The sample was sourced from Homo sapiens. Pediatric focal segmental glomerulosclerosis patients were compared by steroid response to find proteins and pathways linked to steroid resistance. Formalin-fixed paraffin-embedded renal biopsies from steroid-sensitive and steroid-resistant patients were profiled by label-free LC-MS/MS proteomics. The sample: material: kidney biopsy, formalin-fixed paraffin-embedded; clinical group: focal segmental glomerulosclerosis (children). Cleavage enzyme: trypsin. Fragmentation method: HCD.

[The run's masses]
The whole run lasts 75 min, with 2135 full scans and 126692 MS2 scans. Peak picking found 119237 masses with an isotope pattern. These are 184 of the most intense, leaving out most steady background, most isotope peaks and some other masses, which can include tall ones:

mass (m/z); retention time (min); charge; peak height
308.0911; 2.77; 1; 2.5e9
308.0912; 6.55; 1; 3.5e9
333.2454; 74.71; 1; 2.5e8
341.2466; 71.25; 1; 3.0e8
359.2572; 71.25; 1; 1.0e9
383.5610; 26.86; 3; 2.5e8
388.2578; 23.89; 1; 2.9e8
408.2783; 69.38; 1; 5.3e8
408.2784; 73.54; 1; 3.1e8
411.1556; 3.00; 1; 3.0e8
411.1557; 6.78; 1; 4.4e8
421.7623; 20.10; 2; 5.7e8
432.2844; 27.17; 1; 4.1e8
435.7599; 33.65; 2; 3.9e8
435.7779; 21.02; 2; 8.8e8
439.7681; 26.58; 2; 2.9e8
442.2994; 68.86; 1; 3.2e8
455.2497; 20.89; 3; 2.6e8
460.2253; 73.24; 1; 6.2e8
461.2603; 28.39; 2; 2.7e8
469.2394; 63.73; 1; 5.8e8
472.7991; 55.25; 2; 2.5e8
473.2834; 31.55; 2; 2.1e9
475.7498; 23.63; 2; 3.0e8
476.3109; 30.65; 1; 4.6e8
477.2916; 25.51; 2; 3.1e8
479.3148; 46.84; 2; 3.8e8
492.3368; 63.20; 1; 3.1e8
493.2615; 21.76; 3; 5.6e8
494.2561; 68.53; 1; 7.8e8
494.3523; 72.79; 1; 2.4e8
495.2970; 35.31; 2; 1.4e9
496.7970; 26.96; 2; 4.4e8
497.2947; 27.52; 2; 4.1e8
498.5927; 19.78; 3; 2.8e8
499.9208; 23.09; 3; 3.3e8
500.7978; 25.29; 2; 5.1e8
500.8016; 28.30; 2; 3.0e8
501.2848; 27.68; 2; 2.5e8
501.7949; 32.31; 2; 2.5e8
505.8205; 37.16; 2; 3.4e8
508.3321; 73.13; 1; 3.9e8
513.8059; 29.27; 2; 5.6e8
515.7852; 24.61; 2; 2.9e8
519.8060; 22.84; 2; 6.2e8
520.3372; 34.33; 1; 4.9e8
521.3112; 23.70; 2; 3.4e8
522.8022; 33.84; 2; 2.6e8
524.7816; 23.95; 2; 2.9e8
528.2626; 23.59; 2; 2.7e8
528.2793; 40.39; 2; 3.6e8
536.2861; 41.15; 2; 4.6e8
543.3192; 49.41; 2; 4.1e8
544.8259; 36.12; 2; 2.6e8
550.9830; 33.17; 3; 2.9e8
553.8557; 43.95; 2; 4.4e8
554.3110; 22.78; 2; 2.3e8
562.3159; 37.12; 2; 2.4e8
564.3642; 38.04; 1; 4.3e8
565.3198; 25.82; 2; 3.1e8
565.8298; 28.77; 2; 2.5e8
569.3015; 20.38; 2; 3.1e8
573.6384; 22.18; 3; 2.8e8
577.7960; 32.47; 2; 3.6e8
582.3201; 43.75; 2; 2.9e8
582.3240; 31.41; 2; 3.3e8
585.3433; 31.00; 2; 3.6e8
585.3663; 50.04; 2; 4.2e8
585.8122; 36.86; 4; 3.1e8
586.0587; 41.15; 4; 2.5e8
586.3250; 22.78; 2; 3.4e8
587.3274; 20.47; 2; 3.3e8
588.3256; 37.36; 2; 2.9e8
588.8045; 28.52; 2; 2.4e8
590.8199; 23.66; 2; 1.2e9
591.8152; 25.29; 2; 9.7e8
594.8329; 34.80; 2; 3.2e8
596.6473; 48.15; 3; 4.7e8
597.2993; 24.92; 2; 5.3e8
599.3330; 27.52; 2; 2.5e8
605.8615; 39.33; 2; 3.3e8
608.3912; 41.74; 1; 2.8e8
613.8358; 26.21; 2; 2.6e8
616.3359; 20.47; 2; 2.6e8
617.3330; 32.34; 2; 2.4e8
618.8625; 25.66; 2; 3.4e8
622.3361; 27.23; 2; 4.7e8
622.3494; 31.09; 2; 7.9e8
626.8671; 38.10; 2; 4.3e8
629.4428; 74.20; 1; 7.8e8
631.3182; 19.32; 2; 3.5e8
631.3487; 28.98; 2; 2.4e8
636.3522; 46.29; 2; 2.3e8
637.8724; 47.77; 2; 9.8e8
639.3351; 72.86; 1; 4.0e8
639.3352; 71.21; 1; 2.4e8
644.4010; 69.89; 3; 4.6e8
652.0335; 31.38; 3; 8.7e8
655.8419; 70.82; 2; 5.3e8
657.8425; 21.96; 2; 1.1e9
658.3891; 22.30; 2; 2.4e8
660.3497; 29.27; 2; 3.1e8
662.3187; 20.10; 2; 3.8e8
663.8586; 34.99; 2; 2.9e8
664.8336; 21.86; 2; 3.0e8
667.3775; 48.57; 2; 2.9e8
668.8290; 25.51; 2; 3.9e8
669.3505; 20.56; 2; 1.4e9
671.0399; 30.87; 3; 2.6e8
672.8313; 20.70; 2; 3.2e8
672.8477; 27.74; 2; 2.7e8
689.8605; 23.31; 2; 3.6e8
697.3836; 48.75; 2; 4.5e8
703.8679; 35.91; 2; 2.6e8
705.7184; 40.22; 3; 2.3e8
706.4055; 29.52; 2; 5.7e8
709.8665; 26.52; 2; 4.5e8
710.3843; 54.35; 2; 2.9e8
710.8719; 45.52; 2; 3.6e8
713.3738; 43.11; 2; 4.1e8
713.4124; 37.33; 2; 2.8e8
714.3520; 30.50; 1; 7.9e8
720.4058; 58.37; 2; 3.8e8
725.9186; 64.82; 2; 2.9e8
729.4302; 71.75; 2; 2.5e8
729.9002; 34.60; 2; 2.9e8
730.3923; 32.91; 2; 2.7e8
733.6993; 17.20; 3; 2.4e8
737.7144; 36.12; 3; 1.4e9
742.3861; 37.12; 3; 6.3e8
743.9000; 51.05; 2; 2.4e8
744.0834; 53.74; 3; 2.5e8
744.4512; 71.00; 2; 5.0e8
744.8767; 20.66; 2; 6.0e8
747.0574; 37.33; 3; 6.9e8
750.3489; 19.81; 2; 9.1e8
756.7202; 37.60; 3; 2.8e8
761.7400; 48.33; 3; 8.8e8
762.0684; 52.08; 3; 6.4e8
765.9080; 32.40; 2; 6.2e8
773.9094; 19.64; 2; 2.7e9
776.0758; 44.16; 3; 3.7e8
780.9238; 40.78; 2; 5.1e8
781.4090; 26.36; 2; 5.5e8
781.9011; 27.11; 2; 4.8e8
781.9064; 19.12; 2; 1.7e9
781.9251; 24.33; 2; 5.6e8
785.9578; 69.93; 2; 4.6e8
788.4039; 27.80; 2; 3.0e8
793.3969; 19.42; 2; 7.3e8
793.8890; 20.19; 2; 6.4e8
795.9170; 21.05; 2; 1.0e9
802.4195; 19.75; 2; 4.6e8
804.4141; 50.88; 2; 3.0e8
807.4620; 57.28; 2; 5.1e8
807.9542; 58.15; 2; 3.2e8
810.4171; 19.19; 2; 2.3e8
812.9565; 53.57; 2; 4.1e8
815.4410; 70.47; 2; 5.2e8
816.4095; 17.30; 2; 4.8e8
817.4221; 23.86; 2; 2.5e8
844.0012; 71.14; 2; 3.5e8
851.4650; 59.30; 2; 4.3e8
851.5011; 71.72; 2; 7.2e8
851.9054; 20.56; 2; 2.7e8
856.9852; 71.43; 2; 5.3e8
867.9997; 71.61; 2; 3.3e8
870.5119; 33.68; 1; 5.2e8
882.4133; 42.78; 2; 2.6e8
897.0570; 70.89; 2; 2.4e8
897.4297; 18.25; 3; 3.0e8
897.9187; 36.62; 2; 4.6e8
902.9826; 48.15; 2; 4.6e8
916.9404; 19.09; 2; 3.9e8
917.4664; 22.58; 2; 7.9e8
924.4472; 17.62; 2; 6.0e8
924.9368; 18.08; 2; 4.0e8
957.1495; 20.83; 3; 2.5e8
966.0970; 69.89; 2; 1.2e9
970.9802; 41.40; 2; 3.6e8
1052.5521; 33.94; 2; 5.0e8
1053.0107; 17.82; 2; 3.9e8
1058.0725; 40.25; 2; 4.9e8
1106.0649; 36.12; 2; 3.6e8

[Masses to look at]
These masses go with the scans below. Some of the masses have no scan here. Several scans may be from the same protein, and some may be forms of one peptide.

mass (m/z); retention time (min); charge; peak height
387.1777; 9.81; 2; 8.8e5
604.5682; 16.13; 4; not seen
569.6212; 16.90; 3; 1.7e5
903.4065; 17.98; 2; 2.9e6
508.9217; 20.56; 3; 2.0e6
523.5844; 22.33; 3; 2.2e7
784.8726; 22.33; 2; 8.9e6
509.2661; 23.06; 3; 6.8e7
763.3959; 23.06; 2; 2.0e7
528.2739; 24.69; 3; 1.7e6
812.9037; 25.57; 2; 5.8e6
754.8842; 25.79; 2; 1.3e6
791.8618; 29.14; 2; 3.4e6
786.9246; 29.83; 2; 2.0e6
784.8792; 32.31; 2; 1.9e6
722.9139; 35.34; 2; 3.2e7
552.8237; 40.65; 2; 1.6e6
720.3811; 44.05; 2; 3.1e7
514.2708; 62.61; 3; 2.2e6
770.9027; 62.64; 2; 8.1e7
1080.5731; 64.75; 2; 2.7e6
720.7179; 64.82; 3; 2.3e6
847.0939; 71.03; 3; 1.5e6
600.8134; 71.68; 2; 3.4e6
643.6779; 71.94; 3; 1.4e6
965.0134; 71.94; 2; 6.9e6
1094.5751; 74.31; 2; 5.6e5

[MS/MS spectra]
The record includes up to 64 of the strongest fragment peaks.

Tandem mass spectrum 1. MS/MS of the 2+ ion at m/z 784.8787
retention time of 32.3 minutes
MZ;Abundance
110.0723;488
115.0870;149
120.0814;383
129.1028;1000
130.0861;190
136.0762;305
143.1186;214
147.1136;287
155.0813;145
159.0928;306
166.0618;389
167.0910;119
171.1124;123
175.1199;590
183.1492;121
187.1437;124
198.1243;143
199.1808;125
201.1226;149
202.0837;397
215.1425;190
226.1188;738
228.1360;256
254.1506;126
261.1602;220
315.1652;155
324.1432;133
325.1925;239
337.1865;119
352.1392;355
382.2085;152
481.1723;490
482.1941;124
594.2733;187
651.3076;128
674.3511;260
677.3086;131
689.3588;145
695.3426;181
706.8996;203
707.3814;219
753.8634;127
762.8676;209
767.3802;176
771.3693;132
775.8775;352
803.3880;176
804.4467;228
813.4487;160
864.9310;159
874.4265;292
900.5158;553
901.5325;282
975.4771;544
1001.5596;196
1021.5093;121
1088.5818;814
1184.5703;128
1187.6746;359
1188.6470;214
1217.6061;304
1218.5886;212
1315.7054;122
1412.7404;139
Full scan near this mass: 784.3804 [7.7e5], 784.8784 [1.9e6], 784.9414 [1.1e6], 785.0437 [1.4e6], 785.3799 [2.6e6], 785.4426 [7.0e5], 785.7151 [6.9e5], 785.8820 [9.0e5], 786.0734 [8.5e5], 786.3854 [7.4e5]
Top candidate: [Formyl]-HWELTAEGEEIAR - 80%
Peaks accounted for: 110.07 = immonium H; 159.09 = immonium W; 166.06 = b1; 175.12 = y1; 324.14 = a2; 352.14 = b2; 594.27 = b4; 674.35 = y6; 677.31 = b5-H2O; 775.88 = precursor-H2O^2; 803.39 = y7; 874.43 = y8; 975.48 = y9; 1217.61 = y11

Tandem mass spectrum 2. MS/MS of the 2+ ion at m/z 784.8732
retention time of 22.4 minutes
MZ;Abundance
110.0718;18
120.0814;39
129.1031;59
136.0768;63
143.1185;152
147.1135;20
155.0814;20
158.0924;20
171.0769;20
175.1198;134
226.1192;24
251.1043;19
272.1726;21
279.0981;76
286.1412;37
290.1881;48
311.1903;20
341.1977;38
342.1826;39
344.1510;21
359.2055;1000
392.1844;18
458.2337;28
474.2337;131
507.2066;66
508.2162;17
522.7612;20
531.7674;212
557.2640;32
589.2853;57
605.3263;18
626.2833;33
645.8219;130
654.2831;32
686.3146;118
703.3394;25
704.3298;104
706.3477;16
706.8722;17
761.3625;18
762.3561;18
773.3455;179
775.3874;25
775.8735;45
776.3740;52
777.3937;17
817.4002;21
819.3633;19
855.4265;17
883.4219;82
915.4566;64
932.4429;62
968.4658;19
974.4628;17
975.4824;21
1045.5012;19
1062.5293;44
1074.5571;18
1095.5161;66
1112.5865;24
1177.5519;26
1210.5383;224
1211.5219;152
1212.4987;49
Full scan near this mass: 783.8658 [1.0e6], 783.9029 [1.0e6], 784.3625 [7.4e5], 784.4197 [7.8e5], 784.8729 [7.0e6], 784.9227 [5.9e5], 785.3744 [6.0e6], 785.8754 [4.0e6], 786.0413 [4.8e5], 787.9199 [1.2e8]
Top candidate: YDLDFK[Methyl]SPDDPSR - 90%
Peaks accounted for: 120.08 = immonium F; 136.08 = immonium Y; 158.09 = y1-NH3; 175.12 = y1; 251.10 = a2; 279.10 = b2; 290.19 = FK[Methyl] internal; 341.20 = y3-H2O; 342.18 = y3-NH3; 359.21 = y3; 392.18 = b3; 458.23 = y8^2; 474.23 = y4; 507.21 = b4; 522.76 = y9-H2O^2; 531.77 = y9^2; 589.29 = y10^2; 626.28 = a5; 645.82 = y11^2; 654.28 = b5; 686.31 = y6; 703.34 = y12^2; 773.35 = y7; 775.87 = precursor-H2O^2; 776.37 = precursor-H2O^2 iso1; 855.43 = a7; 883.42 = b7; 915.46 = y8; 1045.50 = y9-NH3; 1062.53 = y9; 1095.52 = b9; 1177.55 = y10; 1210.54 = b10

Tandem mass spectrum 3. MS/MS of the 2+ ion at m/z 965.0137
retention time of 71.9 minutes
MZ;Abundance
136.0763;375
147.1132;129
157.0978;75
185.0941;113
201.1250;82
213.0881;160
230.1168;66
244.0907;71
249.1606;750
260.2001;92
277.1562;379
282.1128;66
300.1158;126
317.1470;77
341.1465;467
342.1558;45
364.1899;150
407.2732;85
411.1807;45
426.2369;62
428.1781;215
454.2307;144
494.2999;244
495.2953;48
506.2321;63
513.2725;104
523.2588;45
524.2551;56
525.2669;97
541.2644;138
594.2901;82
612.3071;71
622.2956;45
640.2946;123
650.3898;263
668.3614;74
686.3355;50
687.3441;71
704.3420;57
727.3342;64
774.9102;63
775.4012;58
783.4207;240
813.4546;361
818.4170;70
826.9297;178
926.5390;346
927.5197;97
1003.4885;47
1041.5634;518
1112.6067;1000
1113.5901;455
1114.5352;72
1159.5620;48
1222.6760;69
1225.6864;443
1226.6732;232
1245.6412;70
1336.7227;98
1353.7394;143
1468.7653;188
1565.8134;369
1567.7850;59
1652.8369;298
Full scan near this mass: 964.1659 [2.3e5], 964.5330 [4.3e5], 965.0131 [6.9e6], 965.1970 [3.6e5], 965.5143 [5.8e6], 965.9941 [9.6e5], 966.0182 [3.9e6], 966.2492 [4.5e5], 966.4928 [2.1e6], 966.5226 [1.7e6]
Top candidate: YISPDQLADLYK[Formyl]SFIK - 90%
Peaks accounted for: 136.08 = immonium Y; 147.11 = y1; 157.10 = SP-CO internal; 185.09 = SP internal; 201.13 = IS internal; 213.09 = PD internal; 249.16 = a2; 260.20 = y2; 277.16 = b2; 341.15 = PDQ internal; 364.19 = b3; 407.27 = y3; 428.18 = SPDQ internal; 454.23 = PDQL internal; 494.30 = y4; 525.27 = PDQLA internal; 640.29 = PDQLAD internal; 650.39 = y5; 668.36 = y11-H2O^2; 774.91 = y13-NH3^2; 783.42 = y13^2; 813.45 = y6; 818.42 = y14-NH3^2; 826.93 = y14^2; 926.54 = y7; 1003.49 = b9; 1041.56 = y8; 1112.61 = y9; 1225.69 = y10; 1336.72 = y11-NH3; 1353.74 = y11; 1468.77 = y12; 1565.81 = y13; 1652.84 = y14

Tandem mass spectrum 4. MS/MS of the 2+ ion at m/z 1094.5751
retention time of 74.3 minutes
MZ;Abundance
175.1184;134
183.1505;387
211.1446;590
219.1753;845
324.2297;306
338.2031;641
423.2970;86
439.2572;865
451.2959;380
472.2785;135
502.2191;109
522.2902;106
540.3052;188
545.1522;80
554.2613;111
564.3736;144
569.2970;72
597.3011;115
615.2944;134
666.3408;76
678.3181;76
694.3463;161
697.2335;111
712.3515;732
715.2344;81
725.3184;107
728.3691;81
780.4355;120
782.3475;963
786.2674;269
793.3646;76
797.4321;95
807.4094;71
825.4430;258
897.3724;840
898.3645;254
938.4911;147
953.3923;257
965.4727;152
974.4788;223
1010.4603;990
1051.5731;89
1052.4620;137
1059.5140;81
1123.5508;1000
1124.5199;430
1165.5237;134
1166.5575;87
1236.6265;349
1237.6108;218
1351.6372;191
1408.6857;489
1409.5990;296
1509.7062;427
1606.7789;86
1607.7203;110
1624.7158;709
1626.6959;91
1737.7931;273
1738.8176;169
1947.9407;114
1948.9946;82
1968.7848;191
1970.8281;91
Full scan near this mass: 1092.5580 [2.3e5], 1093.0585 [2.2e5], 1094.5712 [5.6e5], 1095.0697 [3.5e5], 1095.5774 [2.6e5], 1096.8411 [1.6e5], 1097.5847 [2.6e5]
Top candidate: [Formyl]-LVPLLDTGDIIIDGGNSEYR - 90%
Peaks accounted for: 175.12 = y1; 183.15 = PL-CO internal; 211.14 = PL internal; 324.23 = PLL internal; 338.20 = b3; 423.30 = a4; 439.26 = PLLD internal; 451.30 = b4; 554.26 = y4; 564.37 = b5; 725.32 = y6; 780.44 = b7; 782.35 = y7; 897.37 = y8; 965.47 = y18-H2O^2; 974.48 = y18^2; 1010.46 = y9; 1123.55 = y10; 1236.63 = y11; 1351.64 = y12; 1408.69 = y13; 1509.71 = y14; 1607.72 = y15-NH3; 1624.72 = y15; 1947.94 = y18

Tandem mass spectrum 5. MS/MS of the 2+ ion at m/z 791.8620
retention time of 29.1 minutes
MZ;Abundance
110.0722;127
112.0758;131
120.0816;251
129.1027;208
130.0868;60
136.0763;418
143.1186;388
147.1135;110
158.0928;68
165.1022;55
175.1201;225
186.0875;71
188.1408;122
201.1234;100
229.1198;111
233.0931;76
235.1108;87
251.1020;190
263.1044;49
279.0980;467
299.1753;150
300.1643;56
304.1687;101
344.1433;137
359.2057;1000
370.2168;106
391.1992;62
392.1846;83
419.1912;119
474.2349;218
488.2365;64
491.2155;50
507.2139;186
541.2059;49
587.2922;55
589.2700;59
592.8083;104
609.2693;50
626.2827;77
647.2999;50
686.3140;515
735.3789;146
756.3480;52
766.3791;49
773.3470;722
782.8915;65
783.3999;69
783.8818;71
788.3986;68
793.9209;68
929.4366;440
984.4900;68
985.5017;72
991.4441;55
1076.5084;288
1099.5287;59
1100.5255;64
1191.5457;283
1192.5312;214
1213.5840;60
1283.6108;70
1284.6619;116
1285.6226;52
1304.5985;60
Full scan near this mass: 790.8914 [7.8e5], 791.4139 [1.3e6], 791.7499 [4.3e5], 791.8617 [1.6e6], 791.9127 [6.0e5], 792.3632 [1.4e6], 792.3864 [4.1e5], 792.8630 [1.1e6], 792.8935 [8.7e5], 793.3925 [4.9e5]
Relative to scan 2, this peptide measures about 13.98 Da heavier. Recurring here: scan 2's b2, b3, b4, y1, y3, y4, y6 and y7. Shifted by that mass: that scan's y8 to 929.44, y9 to 1076.51, y10 to 1191.55.
Top candidate: YDLDFK[Formyl]SPDDPSR - 90%
Peaks accounted for: 120.08 = immonium F; 136.08 = immonium Y; 158.09 = y1-NH3; 175.12 = y1; 201.12 = DL-CO internal; 229.12 = DL internal; 235.11 = DF-CO internal; 251.10 = a2; 263.10 = DF internal; 279.10 = b2; 304.17 = FK[Formyl] internal; 359.21 = y3; 391.20 = FK[Formyl]S internal; 392.18 = b3; 474.23 = y4; 491.22 = DLDF internal; 507.21 = b4; 686.31 = y6; 773.35 = y7; 929.44 = y8; 1076.51 = y9; 1191.55 = y10

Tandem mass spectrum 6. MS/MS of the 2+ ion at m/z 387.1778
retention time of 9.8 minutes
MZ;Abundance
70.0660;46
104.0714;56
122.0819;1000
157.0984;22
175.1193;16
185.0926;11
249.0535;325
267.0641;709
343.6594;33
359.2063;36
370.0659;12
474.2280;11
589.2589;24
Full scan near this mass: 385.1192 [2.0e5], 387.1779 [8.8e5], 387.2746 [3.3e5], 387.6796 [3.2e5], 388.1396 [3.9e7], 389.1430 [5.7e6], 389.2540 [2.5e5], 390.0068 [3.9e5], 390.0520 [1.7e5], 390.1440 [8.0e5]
Relative to scan 2, this peptide measures about 795.39 Da lighter. The peaks in common include that scan's y1, y3 and y4.
Top candidate: SPDDPSR - 90%
Peaks accounted for: 70.07 = immonium P; 157.10 = a2; 175.12 = y1; 185.09 = b2; 343.66 = y6^2; 359.21 = y3; 474.23 = y4; 589.26 = y5

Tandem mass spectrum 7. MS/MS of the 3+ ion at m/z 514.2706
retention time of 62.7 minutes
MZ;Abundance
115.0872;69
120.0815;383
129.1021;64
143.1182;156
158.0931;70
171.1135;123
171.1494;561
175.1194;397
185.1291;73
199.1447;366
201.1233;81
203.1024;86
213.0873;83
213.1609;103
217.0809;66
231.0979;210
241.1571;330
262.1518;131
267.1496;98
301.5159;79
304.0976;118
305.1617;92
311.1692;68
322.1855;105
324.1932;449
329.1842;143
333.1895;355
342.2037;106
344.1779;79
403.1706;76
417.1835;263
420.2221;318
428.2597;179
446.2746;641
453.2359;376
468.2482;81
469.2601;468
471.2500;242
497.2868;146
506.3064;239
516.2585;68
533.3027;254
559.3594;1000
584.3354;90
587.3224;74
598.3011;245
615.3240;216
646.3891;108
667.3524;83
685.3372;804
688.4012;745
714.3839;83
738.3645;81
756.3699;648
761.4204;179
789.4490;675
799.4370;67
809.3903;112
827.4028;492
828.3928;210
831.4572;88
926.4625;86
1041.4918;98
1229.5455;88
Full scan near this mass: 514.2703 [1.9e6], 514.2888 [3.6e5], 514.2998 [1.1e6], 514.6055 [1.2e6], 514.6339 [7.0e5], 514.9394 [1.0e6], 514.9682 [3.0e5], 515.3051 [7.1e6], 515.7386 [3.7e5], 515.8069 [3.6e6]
Top candidate: VVIGMDVAASEFFR - 99%
Peaks accounted for: 120.08 = immonium F; 158.09 = y1-NH3; 171.15 = a2; 175.12 = y1; 199.14 = b2; 304.10 = GMD internal; 305.16 = y2-NH3; 322.19 = y2; 329.18 = VAAS internal; 417.18 = IGMD internal; 469.26 = y3; 587.32 = a6; 598.30 = y4; 615.32 = b6; 685.34 = y5; 714.38 = b7; 738.36 = y6-H2O; 756.37 = y6; 809.39 = y7-H2O; 827.40 = y7; 926.46 = y8; 1041.49 = y9; 1229.55 = y11

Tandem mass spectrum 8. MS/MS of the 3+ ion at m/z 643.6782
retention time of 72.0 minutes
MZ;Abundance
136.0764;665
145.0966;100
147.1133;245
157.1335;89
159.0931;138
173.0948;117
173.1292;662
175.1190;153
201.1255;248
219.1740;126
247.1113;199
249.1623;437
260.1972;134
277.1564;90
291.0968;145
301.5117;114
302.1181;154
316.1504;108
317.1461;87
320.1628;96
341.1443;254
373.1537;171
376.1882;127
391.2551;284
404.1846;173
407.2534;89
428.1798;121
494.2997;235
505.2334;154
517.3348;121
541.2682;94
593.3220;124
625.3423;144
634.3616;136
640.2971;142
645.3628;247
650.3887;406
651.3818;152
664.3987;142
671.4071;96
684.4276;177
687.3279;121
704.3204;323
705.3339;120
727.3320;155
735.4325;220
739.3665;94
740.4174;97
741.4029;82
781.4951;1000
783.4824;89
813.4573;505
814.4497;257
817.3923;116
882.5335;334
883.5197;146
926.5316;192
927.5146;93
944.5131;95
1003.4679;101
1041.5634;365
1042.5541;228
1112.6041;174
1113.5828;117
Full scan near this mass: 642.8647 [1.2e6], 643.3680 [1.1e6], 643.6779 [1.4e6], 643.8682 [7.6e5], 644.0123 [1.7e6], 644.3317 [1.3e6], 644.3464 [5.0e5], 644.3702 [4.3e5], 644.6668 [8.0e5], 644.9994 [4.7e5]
The same neutral mass as scan 3, at another charge and at about the same time. Shared peaks include scan 3's y1, y2, y4, y5, y6, y7, y8 and y9.
Top candidate: YISPDQLADLYK[Formyl]SFIK - 90%
Peaks accounted for: 136.08 = immonium Y; 147.11 = y1; 249.16 = a2; 260.20 = y2; 277.16 = b2; 341.14 = PDQ internal; 428.18 = SPDQ internal; 494.30 = y4; 640.30 = PDQLAD internal; 650.39 = y5; 704.32 = b6; 813.46 = y6; 926.53 = y7; 1003.47 = b9; 1041.56 = y8; 1112.60 = y9

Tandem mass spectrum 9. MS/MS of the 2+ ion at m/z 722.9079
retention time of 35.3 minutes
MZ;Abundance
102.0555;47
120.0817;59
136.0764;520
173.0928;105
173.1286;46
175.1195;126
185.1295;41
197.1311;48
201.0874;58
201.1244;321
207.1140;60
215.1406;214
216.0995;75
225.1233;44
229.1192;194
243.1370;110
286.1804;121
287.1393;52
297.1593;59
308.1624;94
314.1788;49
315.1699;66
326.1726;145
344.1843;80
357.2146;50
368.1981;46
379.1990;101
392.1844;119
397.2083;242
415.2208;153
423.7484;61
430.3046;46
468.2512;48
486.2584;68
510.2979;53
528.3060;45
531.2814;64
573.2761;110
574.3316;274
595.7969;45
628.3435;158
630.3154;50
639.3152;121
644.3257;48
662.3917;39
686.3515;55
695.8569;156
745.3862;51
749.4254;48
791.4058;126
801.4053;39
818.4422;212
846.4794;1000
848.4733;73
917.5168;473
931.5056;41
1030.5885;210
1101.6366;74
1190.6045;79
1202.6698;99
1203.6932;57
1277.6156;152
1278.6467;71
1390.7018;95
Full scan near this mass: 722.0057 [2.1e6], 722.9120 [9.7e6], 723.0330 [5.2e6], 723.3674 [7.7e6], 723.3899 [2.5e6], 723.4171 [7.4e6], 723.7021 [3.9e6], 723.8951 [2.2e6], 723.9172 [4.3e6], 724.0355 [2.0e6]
Top candidate: TIEALMDRGAIVR - 90%
Peaks accounted for: 102.06 = immonium E; 175.12 = y1; 197.13 = b2-H2O; 215.14 = b2; 326.17 = b3-H2O; 344.18 = b3; 397.21 = b4-H2O; 415.22 = b4; 510.30 = b5-H2O; 528.31 = b5; 1030.59 = y9; 1101.64 = y10

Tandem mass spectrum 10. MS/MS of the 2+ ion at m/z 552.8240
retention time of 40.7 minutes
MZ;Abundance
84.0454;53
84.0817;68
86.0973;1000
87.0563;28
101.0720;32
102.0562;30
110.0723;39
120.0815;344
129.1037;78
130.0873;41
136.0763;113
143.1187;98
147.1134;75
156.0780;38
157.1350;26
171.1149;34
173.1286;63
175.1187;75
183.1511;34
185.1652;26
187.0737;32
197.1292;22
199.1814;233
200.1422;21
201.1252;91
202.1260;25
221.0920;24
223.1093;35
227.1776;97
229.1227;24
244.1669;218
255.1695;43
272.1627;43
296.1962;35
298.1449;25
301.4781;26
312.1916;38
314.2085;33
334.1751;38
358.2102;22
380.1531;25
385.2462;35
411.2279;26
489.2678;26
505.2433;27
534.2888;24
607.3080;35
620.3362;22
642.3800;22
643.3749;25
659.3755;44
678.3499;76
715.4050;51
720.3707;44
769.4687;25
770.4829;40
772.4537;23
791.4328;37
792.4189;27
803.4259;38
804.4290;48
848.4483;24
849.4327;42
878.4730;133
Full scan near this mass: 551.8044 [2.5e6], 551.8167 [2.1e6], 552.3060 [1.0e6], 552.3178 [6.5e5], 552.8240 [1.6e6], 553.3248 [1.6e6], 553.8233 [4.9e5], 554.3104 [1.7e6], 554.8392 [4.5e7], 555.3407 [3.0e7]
Top candidate: LLSLAFTDPK - 99%
Peaks accounted for: 84.08 = immonium K-NH3; 86.10 = immonium L/I; 120.08 = immonium F; 129.10 = y1-H2O; 130.09 = y1-NH3; 147.11 = y1; 173.13 = LS-CO internal; 199.18 = a2; 201.13 = LS internal; 202.13 = LS internal iso1; 227.18 = b2; 244.17 = y2; 272.16 = SLA internal; 296.20 = b3-H2O; 314.21 = b3; 385.25 = LSLA internal; 607.31 = y5; 678.35 = y6; 791.43 = y7; 878.47 = y8

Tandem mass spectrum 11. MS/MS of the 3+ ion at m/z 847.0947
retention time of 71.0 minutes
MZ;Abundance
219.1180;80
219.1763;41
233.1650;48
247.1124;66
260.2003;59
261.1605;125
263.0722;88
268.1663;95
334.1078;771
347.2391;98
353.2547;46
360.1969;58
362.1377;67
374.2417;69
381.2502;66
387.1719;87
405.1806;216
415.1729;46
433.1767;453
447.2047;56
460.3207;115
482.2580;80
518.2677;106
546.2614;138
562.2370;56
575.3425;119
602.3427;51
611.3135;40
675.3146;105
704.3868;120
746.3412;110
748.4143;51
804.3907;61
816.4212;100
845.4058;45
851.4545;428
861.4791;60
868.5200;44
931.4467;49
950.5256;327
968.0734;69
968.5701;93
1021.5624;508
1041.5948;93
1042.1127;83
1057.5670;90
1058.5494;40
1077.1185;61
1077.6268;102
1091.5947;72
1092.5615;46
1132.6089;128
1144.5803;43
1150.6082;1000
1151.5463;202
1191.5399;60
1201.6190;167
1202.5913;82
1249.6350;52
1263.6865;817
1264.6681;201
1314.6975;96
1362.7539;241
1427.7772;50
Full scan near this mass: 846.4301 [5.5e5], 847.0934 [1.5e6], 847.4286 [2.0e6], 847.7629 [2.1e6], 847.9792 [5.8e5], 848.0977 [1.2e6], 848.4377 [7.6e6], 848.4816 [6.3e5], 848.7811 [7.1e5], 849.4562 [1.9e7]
Top candidate: LFAQLAGDDMEVSATELM[Oxidation]NILNK - 90%
Peaks accounted for: 233.17 = a2; 261.16 = b2; 374.24 = y3; 748.41 = y6; 816.42 = b8; 861.48 = y7; 931.45 = b9; 1091.59 = y9; 1144.58 = y10-H2O; 1191.54 = b11; 1249.64 = y11

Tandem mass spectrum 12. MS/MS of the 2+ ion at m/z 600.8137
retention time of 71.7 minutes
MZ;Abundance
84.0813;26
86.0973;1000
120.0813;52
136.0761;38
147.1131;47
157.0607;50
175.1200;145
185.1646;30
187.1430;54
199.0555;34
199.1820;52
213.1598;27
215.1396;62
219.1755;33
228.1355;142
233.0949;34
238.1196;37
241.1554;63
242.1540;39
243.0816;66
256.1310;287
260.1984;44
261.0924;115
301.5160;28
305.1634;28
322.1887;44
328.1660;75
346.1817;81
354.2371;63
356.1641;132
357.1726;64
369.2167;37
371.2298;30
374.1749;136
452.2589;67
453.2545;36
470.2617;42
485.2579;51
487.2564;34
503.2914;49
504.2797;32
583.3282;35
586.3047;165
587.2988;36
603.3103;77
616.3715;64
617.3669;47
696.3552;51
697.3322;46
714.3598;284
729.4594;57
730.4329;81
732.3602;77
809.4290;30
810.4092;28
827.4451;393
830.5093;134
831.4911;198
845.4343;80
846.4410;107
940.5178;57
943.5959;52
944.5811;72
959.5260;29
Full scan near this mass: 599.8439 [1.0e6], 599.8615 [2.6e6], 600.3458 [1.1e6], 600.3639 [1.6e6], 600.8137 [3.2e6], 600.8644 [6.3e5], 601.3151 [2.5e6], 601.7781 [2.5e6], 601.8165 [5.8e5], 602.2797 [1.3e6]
Top candidate: [Formyl]-MTILQTYFR - 85%
Peaks accounted for: 86.10 = immonium L/I; 120.08 = immonium F; 136.08 = immonium Y; 175.12 = y1; 187.14 = TI-CO internal; 215.14 = TI internal; 233.09 = a2; 243.08 = b2-H2O; 261.09 = b2; 305.16 = y2-NH3; 322.19 = y2; 346.18 = a3; 356.16 = b3-H2O; 374.17 = b3; 485.26 = y3; 487.26 = b4; 586.30 = y4; 696.36 = y5-H2O; 697.33 = y5-NH3; 714.36 = y5; 809.43 = y6-H2O; 810.41 = y6-NH3; 827.45 = y6; 940.52 = y7

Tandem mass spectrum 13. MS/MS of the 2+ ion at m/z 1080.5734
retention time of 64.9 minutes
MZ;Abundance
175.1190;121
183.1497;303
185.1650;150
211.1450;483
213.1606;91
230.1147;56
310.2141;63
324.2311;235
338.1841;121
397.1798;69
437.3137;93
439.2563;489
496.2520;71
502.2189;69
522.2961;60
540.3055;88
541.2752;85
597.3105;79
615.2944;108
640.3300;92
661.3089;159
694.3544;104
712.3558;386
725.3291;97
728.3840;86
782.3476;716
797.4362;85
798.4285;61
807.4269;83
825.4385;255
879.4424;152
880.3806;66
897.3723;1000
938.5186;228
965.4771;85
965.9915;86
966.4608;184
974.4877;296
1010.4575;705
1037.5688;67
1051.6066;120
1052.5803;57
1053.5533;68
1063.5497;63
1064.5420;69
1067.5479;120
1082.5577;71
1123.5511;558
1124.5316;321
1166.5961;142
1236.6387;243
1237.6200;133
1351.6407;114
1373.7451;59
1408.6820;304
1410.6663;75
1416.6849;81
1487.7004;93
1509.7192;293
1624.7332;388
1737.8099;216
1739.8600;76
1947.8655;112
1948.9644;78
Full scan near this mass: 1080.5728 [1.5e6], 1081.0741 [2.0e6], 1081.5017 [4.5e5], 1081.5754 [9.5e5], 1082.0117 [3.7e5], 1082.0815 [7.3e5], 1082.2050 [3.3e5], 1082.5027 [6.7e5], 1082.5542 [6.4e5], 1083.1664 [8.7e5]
Compared with scan 4, the neutral mass is about 28.00 Da lighter. Shared peaks include that scan's y9, y10, y11, y12, y13, y14, y15 and y18^2.
Top candidate: LVPLLDTGDIIIDGGNSEYR - 99%
Peaks accounted for: 175.12 = y1; 183.15 = PL-CO internal; 185.17 = a2; 211.15 = PL internal; 213.16 = b2; 310.21 = b3; 324.23 = PLL internal; 338.18 = y2; 439.26 = PLLD internal; 540.31 = PLLDT internal; 725.33 = y6; 782.35 = y7; 897.37 = y8; 965.48 = y18-H2O^2; 965.99 = y18-NH3^2; 974.49 = y18^2; 1010.46 = y9; 1037.57 = b10; 1123.55 = y10; 1236.64 = y11; 1351.64 = y12; 1408.68 = y13; 1509.72 = y14; 1624.73 = y15; 1737.81 = y16

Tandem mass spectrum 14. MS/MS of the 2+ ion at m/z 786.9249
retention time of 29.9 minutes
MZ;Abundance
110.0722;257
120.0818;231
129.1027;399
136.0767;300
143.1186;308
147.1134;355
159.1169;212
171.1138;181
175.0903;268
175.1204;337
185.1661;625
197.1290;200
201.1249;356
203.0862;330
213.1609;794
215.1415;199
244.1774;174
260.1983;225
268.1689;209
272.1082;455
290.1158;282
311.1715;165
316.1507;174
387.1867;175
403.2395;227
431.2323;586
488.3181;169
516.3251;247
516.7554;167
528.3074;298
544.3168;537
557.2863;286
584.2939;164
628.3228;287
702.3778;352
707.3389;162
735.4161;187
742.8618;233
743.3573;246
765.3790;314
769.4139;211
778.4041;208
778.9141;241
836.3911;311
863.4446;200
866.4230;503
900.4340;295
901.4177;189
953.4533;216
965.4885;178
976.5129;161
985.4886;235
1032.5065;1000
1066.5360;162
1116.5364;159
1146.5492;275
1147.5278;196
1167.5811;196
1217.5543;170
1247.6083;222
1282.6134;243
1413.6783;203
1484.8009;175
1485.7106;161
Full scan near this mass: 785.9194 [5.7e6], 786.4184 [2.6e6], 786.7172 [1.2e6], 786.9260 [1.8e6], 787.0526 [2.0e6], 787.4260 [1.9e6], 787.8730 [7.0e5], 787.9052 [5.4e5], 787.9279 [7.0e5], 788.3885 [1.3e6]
Top candidate: IVLTNPVC[Carbamidomethyl]TE[Methyl]VGEK - 25%; or IVLTNPVC[Carbamidomethyl]TEVGE[Methyl]K - 10%
Localization is not certain.
Peaks accounted for (top candidate): 129.10 = y1-H2O; 147.11 = y1; 185.17 = a2; 213.16 = b2; 311.17 = NPV internal; 316.15 = y3-NH3; 516.76 = y9^2; 778.40 = precursor-NH3^2; 836.39 = y7; 1032.51 = y9; 1146.55 = y10; 1247.61 = y11

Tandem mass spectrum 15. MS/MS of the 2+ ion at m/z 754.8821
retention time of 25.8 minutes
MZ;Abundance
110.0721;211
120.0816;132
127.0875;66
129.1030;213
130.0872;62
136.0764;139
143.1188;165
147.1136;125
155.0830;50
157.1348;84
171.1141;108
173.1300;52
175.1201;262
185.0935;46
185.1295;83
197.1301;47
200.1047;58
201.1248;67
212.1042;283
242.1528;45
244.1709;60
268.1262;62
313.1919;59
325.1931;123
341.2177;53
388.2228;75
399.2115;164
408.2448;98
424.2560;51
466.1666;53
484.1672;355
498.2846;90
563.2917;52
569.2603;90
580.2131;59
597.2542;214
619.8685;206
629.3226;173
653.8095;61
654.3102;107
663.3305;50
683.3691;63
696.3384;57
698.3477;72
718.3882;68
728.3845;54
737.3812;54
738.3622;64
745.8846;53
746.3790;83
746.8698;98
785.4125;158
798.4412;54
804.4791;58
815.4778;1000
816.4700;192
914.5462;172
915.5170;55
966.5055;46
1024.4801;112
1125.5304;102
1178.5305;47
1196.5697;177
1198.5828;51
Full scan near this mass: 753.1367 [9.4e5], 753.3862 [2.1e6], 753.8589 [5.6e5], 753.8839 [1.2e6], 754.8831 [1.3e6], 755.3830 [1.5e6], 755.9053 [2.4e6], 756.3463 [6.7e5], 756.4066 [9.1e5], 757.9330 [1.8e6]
Top candidate: LAQAN[Ammonia-loss]GWGVMVSHR - 70%
Peaks accounted for: 110.07 = immonium H; 157.13 = a2; 175.12 = y1; 185.13 = b2; 313.19 = b3; 399.21 = y3; 498.28 = y4; 629.32 = y5; 653.81 = y12-H2O^2; 654.31 = y12-NH3^2; 728.38 = y6; 785.41 = y7; 1125.53 = y10; 1196.57 = y11

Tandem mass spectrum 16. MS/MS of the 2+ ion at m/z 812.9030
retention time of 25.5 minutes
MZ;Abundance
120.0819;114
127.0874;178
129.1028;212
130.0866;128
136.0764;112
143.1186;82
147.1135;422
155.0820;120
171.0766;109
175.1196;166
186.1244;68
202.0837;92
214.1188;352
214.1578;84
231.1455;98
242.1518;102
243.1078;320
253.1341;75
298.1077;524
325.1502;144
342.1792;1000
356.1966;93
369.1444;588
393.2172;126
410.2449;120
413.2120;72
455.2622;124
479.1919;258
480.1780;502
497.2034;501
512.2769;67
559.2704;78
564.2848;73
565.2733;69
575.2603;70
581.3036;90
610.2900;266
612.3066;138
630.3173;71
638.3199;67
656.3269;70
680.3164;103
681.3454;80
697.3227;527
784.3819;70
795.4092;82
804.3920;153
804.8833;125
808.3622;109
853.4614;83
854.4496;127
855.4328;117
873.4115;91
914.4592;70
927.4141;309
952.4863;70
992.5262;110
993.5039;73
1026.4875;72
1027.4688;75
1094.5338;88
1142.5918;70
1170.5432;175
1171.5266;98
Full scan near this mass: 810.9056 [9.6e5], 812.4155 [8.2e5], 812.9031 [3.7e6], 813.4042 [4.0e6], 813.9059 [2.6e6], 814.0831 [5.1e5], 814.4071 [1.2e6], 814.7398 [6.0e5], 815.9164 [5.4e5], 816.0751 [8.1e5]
Top candidate: VNQIGSVTESLQAC[Trioxidation]K - 65%; or VNQIGSVTESIQAC[Trioxidation]K - 25%
The sequence fits with Ile and with Leu.
Peaks accounted for (top candidate): 129.10 = y1-H2O; 130.09 = y1-NH3; 147.11 = y1; 186.12 = a2; 214.12 = b2; 214.16 = QI-CO internal; 242.15 = QI internal; 243.11 = NQ internal; 298.11 = y2; 325.15 = b3-NH3; 342.18 = b3; 356.20 = NQI internal; 369.14 = y3; 455.26 = b4; 479.19 = y4-H2O; 480.18 = y4-NH3; 497.20 = y4; 512.28 = b5; 581.30 = b6-H2O; 610.29 = y5; 697.32 = y6; 804.39 = precursor-NH3^2; 808.36 = y7-H2O; 927.41 = y8; 1026.49 = y9; 1170.54 = y11

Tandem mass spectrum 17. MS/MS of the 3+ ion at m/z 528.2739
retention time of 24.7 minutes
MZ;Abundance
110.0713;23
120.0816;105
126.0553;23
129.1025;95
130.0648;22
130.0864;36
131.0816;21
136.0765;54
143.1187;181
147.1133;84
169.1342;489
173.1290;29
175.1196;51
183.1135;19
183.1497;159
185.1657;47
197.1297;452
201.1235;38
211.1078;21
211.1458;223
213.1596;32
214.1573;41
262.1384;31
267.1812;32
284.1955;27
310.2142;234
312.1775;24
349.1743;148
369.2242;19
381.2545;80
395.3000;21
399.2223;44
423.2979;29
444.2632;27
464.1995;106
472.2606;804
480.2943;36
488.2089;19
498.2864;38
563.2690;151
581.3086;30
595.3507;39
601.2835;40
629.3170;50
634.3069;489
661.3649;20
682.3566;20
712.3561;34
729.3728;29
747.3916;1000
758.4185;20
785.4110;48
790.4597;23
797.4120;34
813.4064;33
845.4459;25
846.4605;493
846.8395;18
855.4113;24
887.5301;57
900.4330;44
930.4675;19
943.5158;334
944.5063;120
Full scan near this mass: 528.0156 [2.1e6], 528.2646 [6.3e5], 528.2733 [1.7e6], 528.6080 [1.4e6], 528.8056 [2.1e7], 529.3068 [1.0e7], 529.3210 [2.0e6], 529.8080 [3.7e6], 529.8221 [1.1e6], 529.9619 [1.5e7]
Top candidate: [Carbamidomethyl]-LAQANGWGVMVSHR - 35%
Peaks accounted for: 110.07 = immonium H; 143.12 = a1; 175.12 = y1; 214.16 = a2; 312.18 = y2; 498.29 = y4; 563.27 = y10-NH3^2; 629.32 = y5; 785.41 = y7; 855.41 = b8

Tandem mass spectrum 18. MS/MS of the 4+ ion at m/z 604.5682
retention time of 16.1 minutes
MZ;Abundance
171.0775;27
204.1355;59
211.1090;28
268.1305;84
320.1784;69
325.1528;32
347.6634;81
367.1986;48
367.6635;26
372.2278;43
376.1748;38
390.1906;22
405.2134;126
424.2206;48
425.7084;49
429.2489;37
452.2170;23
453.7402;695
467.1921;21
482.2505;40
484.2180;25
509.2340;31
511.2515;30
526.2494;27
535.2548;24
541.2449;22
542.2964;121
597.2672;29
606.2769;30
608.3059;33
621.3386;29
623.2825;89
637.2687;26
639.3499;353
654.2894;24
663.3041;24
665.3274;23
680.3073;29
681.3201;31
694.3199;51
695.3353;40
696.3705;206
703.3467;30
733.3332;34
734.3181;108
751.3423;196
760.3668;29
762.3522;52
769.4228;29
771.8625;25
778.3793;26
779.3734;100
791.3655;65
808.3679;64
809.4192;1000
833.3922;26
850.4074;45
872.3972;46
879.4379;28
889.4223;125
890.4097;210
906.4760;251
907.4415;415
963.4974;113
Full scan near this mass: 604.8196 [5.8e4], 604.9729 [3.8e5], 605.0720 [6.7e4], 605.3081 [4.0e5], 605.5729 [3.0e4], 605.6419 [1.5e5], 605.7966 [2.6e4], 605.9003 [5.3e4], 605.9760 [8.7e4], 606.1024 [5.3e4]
Top candidate: GPGLGRRDLSSADPAVLGATMESR isolated at M+2 - 55%
Peaks accounted for: 347.66 = y6^2; 367.66 = y7-NH3^2; 376.17 = y7^2; 482.25 = y9^2; 623.28 = y5; 694.32 = y6; 733.33 = y7-H2O; 734.32 = y7-NH3; 751.34 = y7; 963.50 = y9

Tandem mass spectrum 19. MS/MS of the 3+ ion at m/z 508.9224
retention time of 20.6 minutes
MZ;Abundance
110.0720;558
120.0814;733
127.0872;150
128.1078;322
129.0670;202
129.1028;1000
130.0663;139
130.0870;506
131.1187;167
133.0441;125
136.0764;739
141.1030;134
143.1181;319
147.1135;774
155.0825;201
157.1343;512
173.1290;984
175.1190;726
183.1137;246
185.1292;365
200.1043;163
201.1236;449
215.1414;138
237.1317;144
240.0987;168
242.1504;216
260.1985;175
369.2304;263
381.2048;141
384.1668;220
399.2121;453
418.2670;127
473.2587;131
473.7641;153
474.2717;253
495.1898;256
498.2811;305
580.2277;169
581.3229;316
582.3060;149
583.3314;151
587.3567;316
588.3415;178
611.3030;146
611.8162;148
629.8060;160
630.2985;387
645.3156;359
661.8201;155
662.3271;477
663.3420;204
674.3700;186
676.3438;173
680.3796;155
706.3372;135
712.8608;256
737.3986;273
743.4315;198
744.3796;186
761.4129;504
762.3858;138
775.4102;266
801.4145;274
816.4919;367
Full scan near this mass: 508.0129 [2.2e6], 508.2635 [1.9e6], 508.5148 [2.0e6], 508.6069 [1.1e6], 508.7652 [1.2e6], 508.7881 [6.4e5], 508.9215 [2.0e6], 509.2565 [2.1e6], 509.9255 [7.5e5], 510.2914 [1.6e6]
Top candidate: LAQAN[Ammonia-loss]GWGVM[Oxidation]VSHR - 45%; or LAQ[Ammonia-loss]ANGWGVM[Oxidation]VSHR - 25%
Localization is not certain.
Peaks accounted for (top candidate): 110.07 = immonium H; 157.13 = a2; 175.12 = y1; 185.13 = b2; 381.20 = y3-H2O; 399.21 = y3; 498.28 = y4; 645.32 = y5; 706.34 = y13^2; 744.38 = y6; 801.41 = y7

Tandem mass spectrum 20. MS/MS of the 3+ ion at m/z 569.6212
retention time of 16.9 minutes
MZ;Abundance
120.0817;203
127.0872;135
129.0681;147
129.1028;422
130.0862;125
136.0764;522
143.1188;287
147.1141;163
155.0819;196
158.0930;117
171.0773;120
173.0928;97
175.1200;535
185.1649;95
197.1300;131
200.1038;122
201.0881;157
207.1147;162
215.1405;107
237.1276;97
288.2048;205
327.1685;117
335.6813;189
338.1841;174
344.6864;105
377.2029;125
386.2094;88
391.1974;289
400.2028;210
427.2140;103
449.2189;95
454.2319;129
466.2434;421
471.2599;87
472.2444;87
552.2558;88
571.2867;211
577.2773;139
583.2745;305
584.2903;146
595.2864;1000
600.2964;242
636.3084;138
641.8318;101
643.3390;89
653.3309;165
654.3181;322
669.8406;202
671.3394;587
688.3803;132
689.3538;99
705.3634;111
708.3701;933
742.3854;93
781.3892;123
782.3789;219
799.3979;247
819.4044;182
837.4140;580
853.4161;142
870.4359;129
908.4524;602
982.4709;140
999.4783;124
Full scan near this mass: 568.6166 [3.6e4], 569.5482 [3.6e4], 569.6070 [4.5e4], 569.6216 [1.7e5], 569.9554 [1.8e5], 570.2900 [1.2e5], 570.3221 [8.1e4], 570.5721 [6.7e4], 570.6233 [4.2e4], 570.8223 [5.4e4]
Top candidate: QAK[Methyl]EEAQAEIEQYR - 65%; or QAKE[Methyl]EAQAEIEQYR - 25%
Localization is not certain.
Peaks accounted for (top candidate): 136.08 = immonium Y; 158.09 = y1-NH3; 173.09 = EA-CO internal; 175.12 = y1; 200.10 = b2; 201.09 = EA internal; 327.17 = b6-H2O^2; 338.18 = y2; 391.20 = b7-H2O^2; 400.20 = b7^2; 449.22 = y3-NH3; 454.23 = b4-NH3; 466.24 = y3; 471.26 = b4; 472.24 = AK[Methyl]EE internal; 577.28 = y4-H2O; 583.27 = b5-NH3; 595.29 = y4; 600.30 = b5; 653.33 = b6-H2O; 654.32 = b6-NH3; 671.34 = b6; 708.37 = y5; 781.39 = b7-H2O; 782.38 = b7-NH3; 799.40 = b7; 819.40 = y6-H2O; 837.41 = y6; 853.42 = b8-NH3; 870.44 = b8; 908.45 = y7; 999.48 = b9

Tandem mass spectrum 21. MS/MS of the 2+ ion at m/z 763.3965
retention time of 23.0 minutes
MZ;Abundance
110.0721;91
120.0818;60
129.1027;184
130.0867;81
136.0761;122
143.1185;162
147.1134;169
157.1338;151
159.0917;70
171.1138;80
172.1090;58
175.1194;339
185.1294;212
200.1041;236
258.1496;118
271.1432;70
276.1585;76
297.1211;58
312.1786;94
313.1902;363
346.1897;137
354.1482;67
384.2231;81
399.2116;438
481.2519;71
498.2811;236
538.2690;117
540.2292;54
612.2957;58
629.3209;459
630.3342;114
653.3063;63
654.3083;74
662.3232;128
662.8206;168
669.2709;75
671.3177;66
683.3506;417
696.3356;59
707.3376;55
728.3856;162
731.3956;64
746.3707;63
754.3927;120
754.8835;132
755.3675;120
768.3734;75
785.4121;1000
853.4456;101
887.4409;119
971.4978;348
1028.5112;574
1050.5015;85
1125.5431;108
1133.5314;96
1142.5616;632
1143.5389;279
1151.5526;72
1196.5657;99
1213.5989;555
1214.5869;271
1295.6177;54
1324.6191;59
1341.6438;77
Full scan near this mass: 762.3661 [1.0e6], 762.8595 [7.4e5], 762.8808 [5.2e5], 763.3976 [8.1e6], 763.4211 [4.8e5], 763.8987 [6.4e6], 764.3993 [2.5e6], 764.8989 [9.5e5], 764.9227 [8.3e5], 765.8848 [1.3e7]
Top candidate: LAQANGWGVMVSHR - 99%
Peaks accounted for: 110.07 = immonium H; 157.13 = a2; 159.09 = immonium W; 172.11 = AQ-CO internal; 175.12 = y1; 185.13 = b2; 200.10 = AQ internal; 271.14 = AQA internal; 312.18 = y2; 313.19 = b3; 384.22 = b4; 399.21 = y3; 481.25 = y4-NH3; 498.28 = y4; 538.27 = b6-NH3; 612.30 = y5-NH3; 629.32 = y5; 662.32 = y12-H2O^2; 662.82 = y12-NH3^2; 671.32 = y12^2; 728.39 = y6; 754.39 = precursor-H2O^2; 754.88 = precursor-NH3^2; 768.37 = y7-NH3; 785.41 = y7; 971.50 = y8; 1028.51 = b10; 1125.54 = y10-NH3; 1142.56 = y10; 1196.57 = b12-H2O; 1213.60 = y11; 1214.59 = b12; 1324.62 = y12-NH3; 1341.64 = y12

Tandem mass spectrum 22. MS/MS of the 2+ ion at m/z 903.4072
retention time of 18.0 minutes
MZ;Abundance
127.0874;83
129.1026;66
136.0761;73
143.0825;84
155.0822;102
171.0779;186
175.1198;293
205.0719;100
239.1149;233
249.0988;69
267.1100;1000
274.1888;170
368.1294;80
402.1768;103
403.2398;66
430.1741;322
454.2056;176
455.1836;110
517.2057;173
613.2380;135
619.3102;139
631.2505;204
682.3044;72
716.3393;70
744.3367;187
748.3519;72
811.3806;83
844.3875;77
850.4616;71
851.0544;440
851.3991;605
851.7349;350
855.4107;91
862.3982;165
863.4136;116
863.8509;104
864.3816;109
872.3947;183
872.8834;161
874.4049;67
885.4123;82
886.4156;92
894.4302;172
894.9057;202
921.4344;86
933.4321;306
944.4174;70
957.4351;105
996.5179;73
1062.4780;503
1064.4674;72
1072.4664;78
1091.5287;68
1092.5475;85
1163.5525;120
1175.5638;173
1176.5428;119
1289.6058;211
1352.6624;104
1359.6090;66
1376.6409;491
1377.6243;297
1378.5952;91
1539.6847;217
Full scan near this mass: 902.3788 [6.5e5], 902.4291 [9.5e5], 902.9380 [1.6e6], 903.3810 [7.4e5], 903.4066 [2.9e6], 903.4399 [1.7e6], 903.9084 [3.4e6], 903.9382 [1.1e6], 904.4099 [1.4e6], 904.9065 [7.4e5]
Top candidate: [Formyl]-THYSNIEANESEEVR - 90%
Peaks accounted for: 136.08 = immonium Y; 175.12 = y1; 239.11 = a2; 249.10 = b2-H2O; 267.11 = b2; 274.19 = y2; 402.18 = a3; 430.17 = b3; 517.21 = b4; 613.24 = b5-H2O; 619.31 = y5; 631.25 = b5; 716.34 = a6; 744.34 = b6; 748.35 = y6; 844.39 = y7-H2O; 862.40 = y7; 933.43 = y8; 944.42 = b8; 1062.48 = y9; 1175.56 = y10; 1289.61 = y11; 1359.61 = y12-NH3; 1376.64 = y12

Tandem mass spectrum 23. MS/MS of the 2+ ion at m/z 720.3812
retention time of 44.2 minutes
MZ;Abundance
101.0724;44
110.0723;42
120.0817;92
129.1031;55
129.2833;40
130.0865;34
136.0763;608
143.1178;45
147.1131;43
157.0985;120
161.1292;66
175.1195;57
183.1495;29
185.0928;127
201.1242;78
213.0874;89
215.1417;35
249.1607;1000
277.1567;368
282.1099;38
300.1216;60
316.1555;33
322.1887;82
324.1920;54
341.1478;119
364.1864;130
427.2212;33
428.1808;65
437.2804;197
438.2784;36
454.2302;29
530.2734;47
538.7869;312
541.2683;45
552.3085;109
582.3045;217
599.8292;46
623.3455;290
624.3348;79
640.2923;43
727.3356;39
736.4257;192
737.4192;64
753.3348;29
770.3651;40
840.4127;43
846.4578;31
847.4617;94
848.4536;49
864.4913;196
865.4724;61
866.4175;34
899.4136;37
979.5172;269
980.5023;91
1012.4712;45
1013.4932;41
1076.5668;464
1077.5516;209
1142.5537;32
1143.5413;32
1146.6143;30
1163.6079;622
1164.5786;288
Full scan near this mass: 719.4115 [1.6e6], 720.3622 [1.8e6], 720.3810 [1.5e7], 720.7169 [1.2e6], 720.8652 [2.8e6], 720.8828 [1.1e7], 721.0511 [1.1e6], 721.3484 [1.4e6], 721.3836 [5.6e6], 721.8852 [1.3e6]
Top candidate: unidentified

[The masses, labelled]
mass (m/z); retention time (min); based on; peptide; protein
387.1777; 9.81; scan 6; SPDDPSR; ENO1
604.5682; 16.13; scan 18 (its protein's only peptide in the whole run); GPGLGRRDLSSADPAVLGATMESR isolated at M+2 (uncertain); ZFYVE19, if the peptide is right (rests on one peptide)
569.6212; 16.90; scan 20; QAK[Methyl]EEAQAEIEQYR (site uncertain); ATP6V1G1
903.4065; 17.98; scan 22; [Formyl]-THYSNIEANESEEVR; CAPNS1
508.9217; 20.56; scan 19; LAQAN[Ammonia-loss]GWGVM[Oxidation]VSHR (only a guess); ENO1, if the peptide is right
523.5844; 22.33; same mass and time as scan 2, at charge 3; YDLDFK[Methyl]SPDDPSR; ENO1
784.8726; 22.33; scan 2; YDLDFK[Methyl]SPDDPSR; ENO1
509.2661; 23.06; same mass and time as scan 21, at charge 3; LAQANGWGVMVSHR; ENO1
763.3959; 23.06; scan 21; LAQANGWGVMVSHR; ENO1
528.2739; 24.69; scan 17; [Carbamidomethyl]-LAQANGWGVMVSHR (only a guess); ENO1, if the peptide is right
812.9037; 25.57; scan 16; VNQIGSVTESLQAC[Trioxidation]K (I or L uncertain); ENO1 (or a close relative)
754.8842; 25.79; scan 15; LAQAN[Ammonia-loss]GWGVMVSHR (uncertain); ENO1, if the peptide is right
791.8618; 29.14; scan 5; YDLDFK[Formyl]SPDDPSR; ENO1
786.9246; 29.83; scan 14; IVLTNPVC[Carbamidomethyl]TE[Methyl]VGEK (only a guess); EIF2S3 (or a close relative), if the peptide is right
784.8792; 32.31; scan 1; [Formyl]-HWELTAEGEEIAR (uncertain); FARSA, if the peptide is right
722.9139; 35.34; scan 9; TIEALMDRGAIVR; MRPS6
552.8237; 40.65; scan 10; LLSLAFTDPK; FMO5
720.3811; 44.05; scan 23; unknown; -
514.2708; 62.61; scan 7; VVIGMDVAASEFFR; ENO1
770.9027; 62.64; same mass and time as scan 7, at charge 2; VVIGMDVAASEFFR; ENO1
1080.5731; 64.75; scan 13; LVPLLDTGDIIIDGGNSEYR; PGD
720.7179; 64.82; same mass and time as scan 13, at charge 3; LVPLLDTGDIIIDGGNSEYR; PGD
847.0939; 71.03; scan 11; LFAQLAGDDMEVSATELM[Oxidation]NILNK; CAPNS1
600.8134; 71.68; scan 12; [Formyl]-MTILQTYFR; ATP6V1G1
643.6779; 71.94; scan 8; YISPDQLADLYK[Formyl]SFIK; ENO1
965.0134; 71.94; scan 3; YISPDQLADLYK[Formyl]SFIK; ENO1
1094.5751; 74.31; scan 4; [Formyl]-LVPLLDTGDIIIDGGNSEYR; PGD

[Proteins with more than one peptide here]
- Scans 2, 3, 5, 6, 7, 8, 16 and 21: 6 peptides of Alpha-enolase (ENO1, P06733). These scans cover residues 240-253, 257-285 and 344-372 of its 434 residues. 1 of the peptides could also come from a close relative. Scans 15, 17 and 19 may belong here too.
- Scans 11 and 22: 2 peptides of Calpain small subunit 1 (CAPNS1, P04632). These scans cover residues 85-99 and 104-126 of its 268 residues.
- Scans 12 and 20: 2 peptides of V-type proton ATPase subunit G 1 (ATP6V1G1, O75348). These scans cover residues 35-48 and 81-89 of its 118 residues.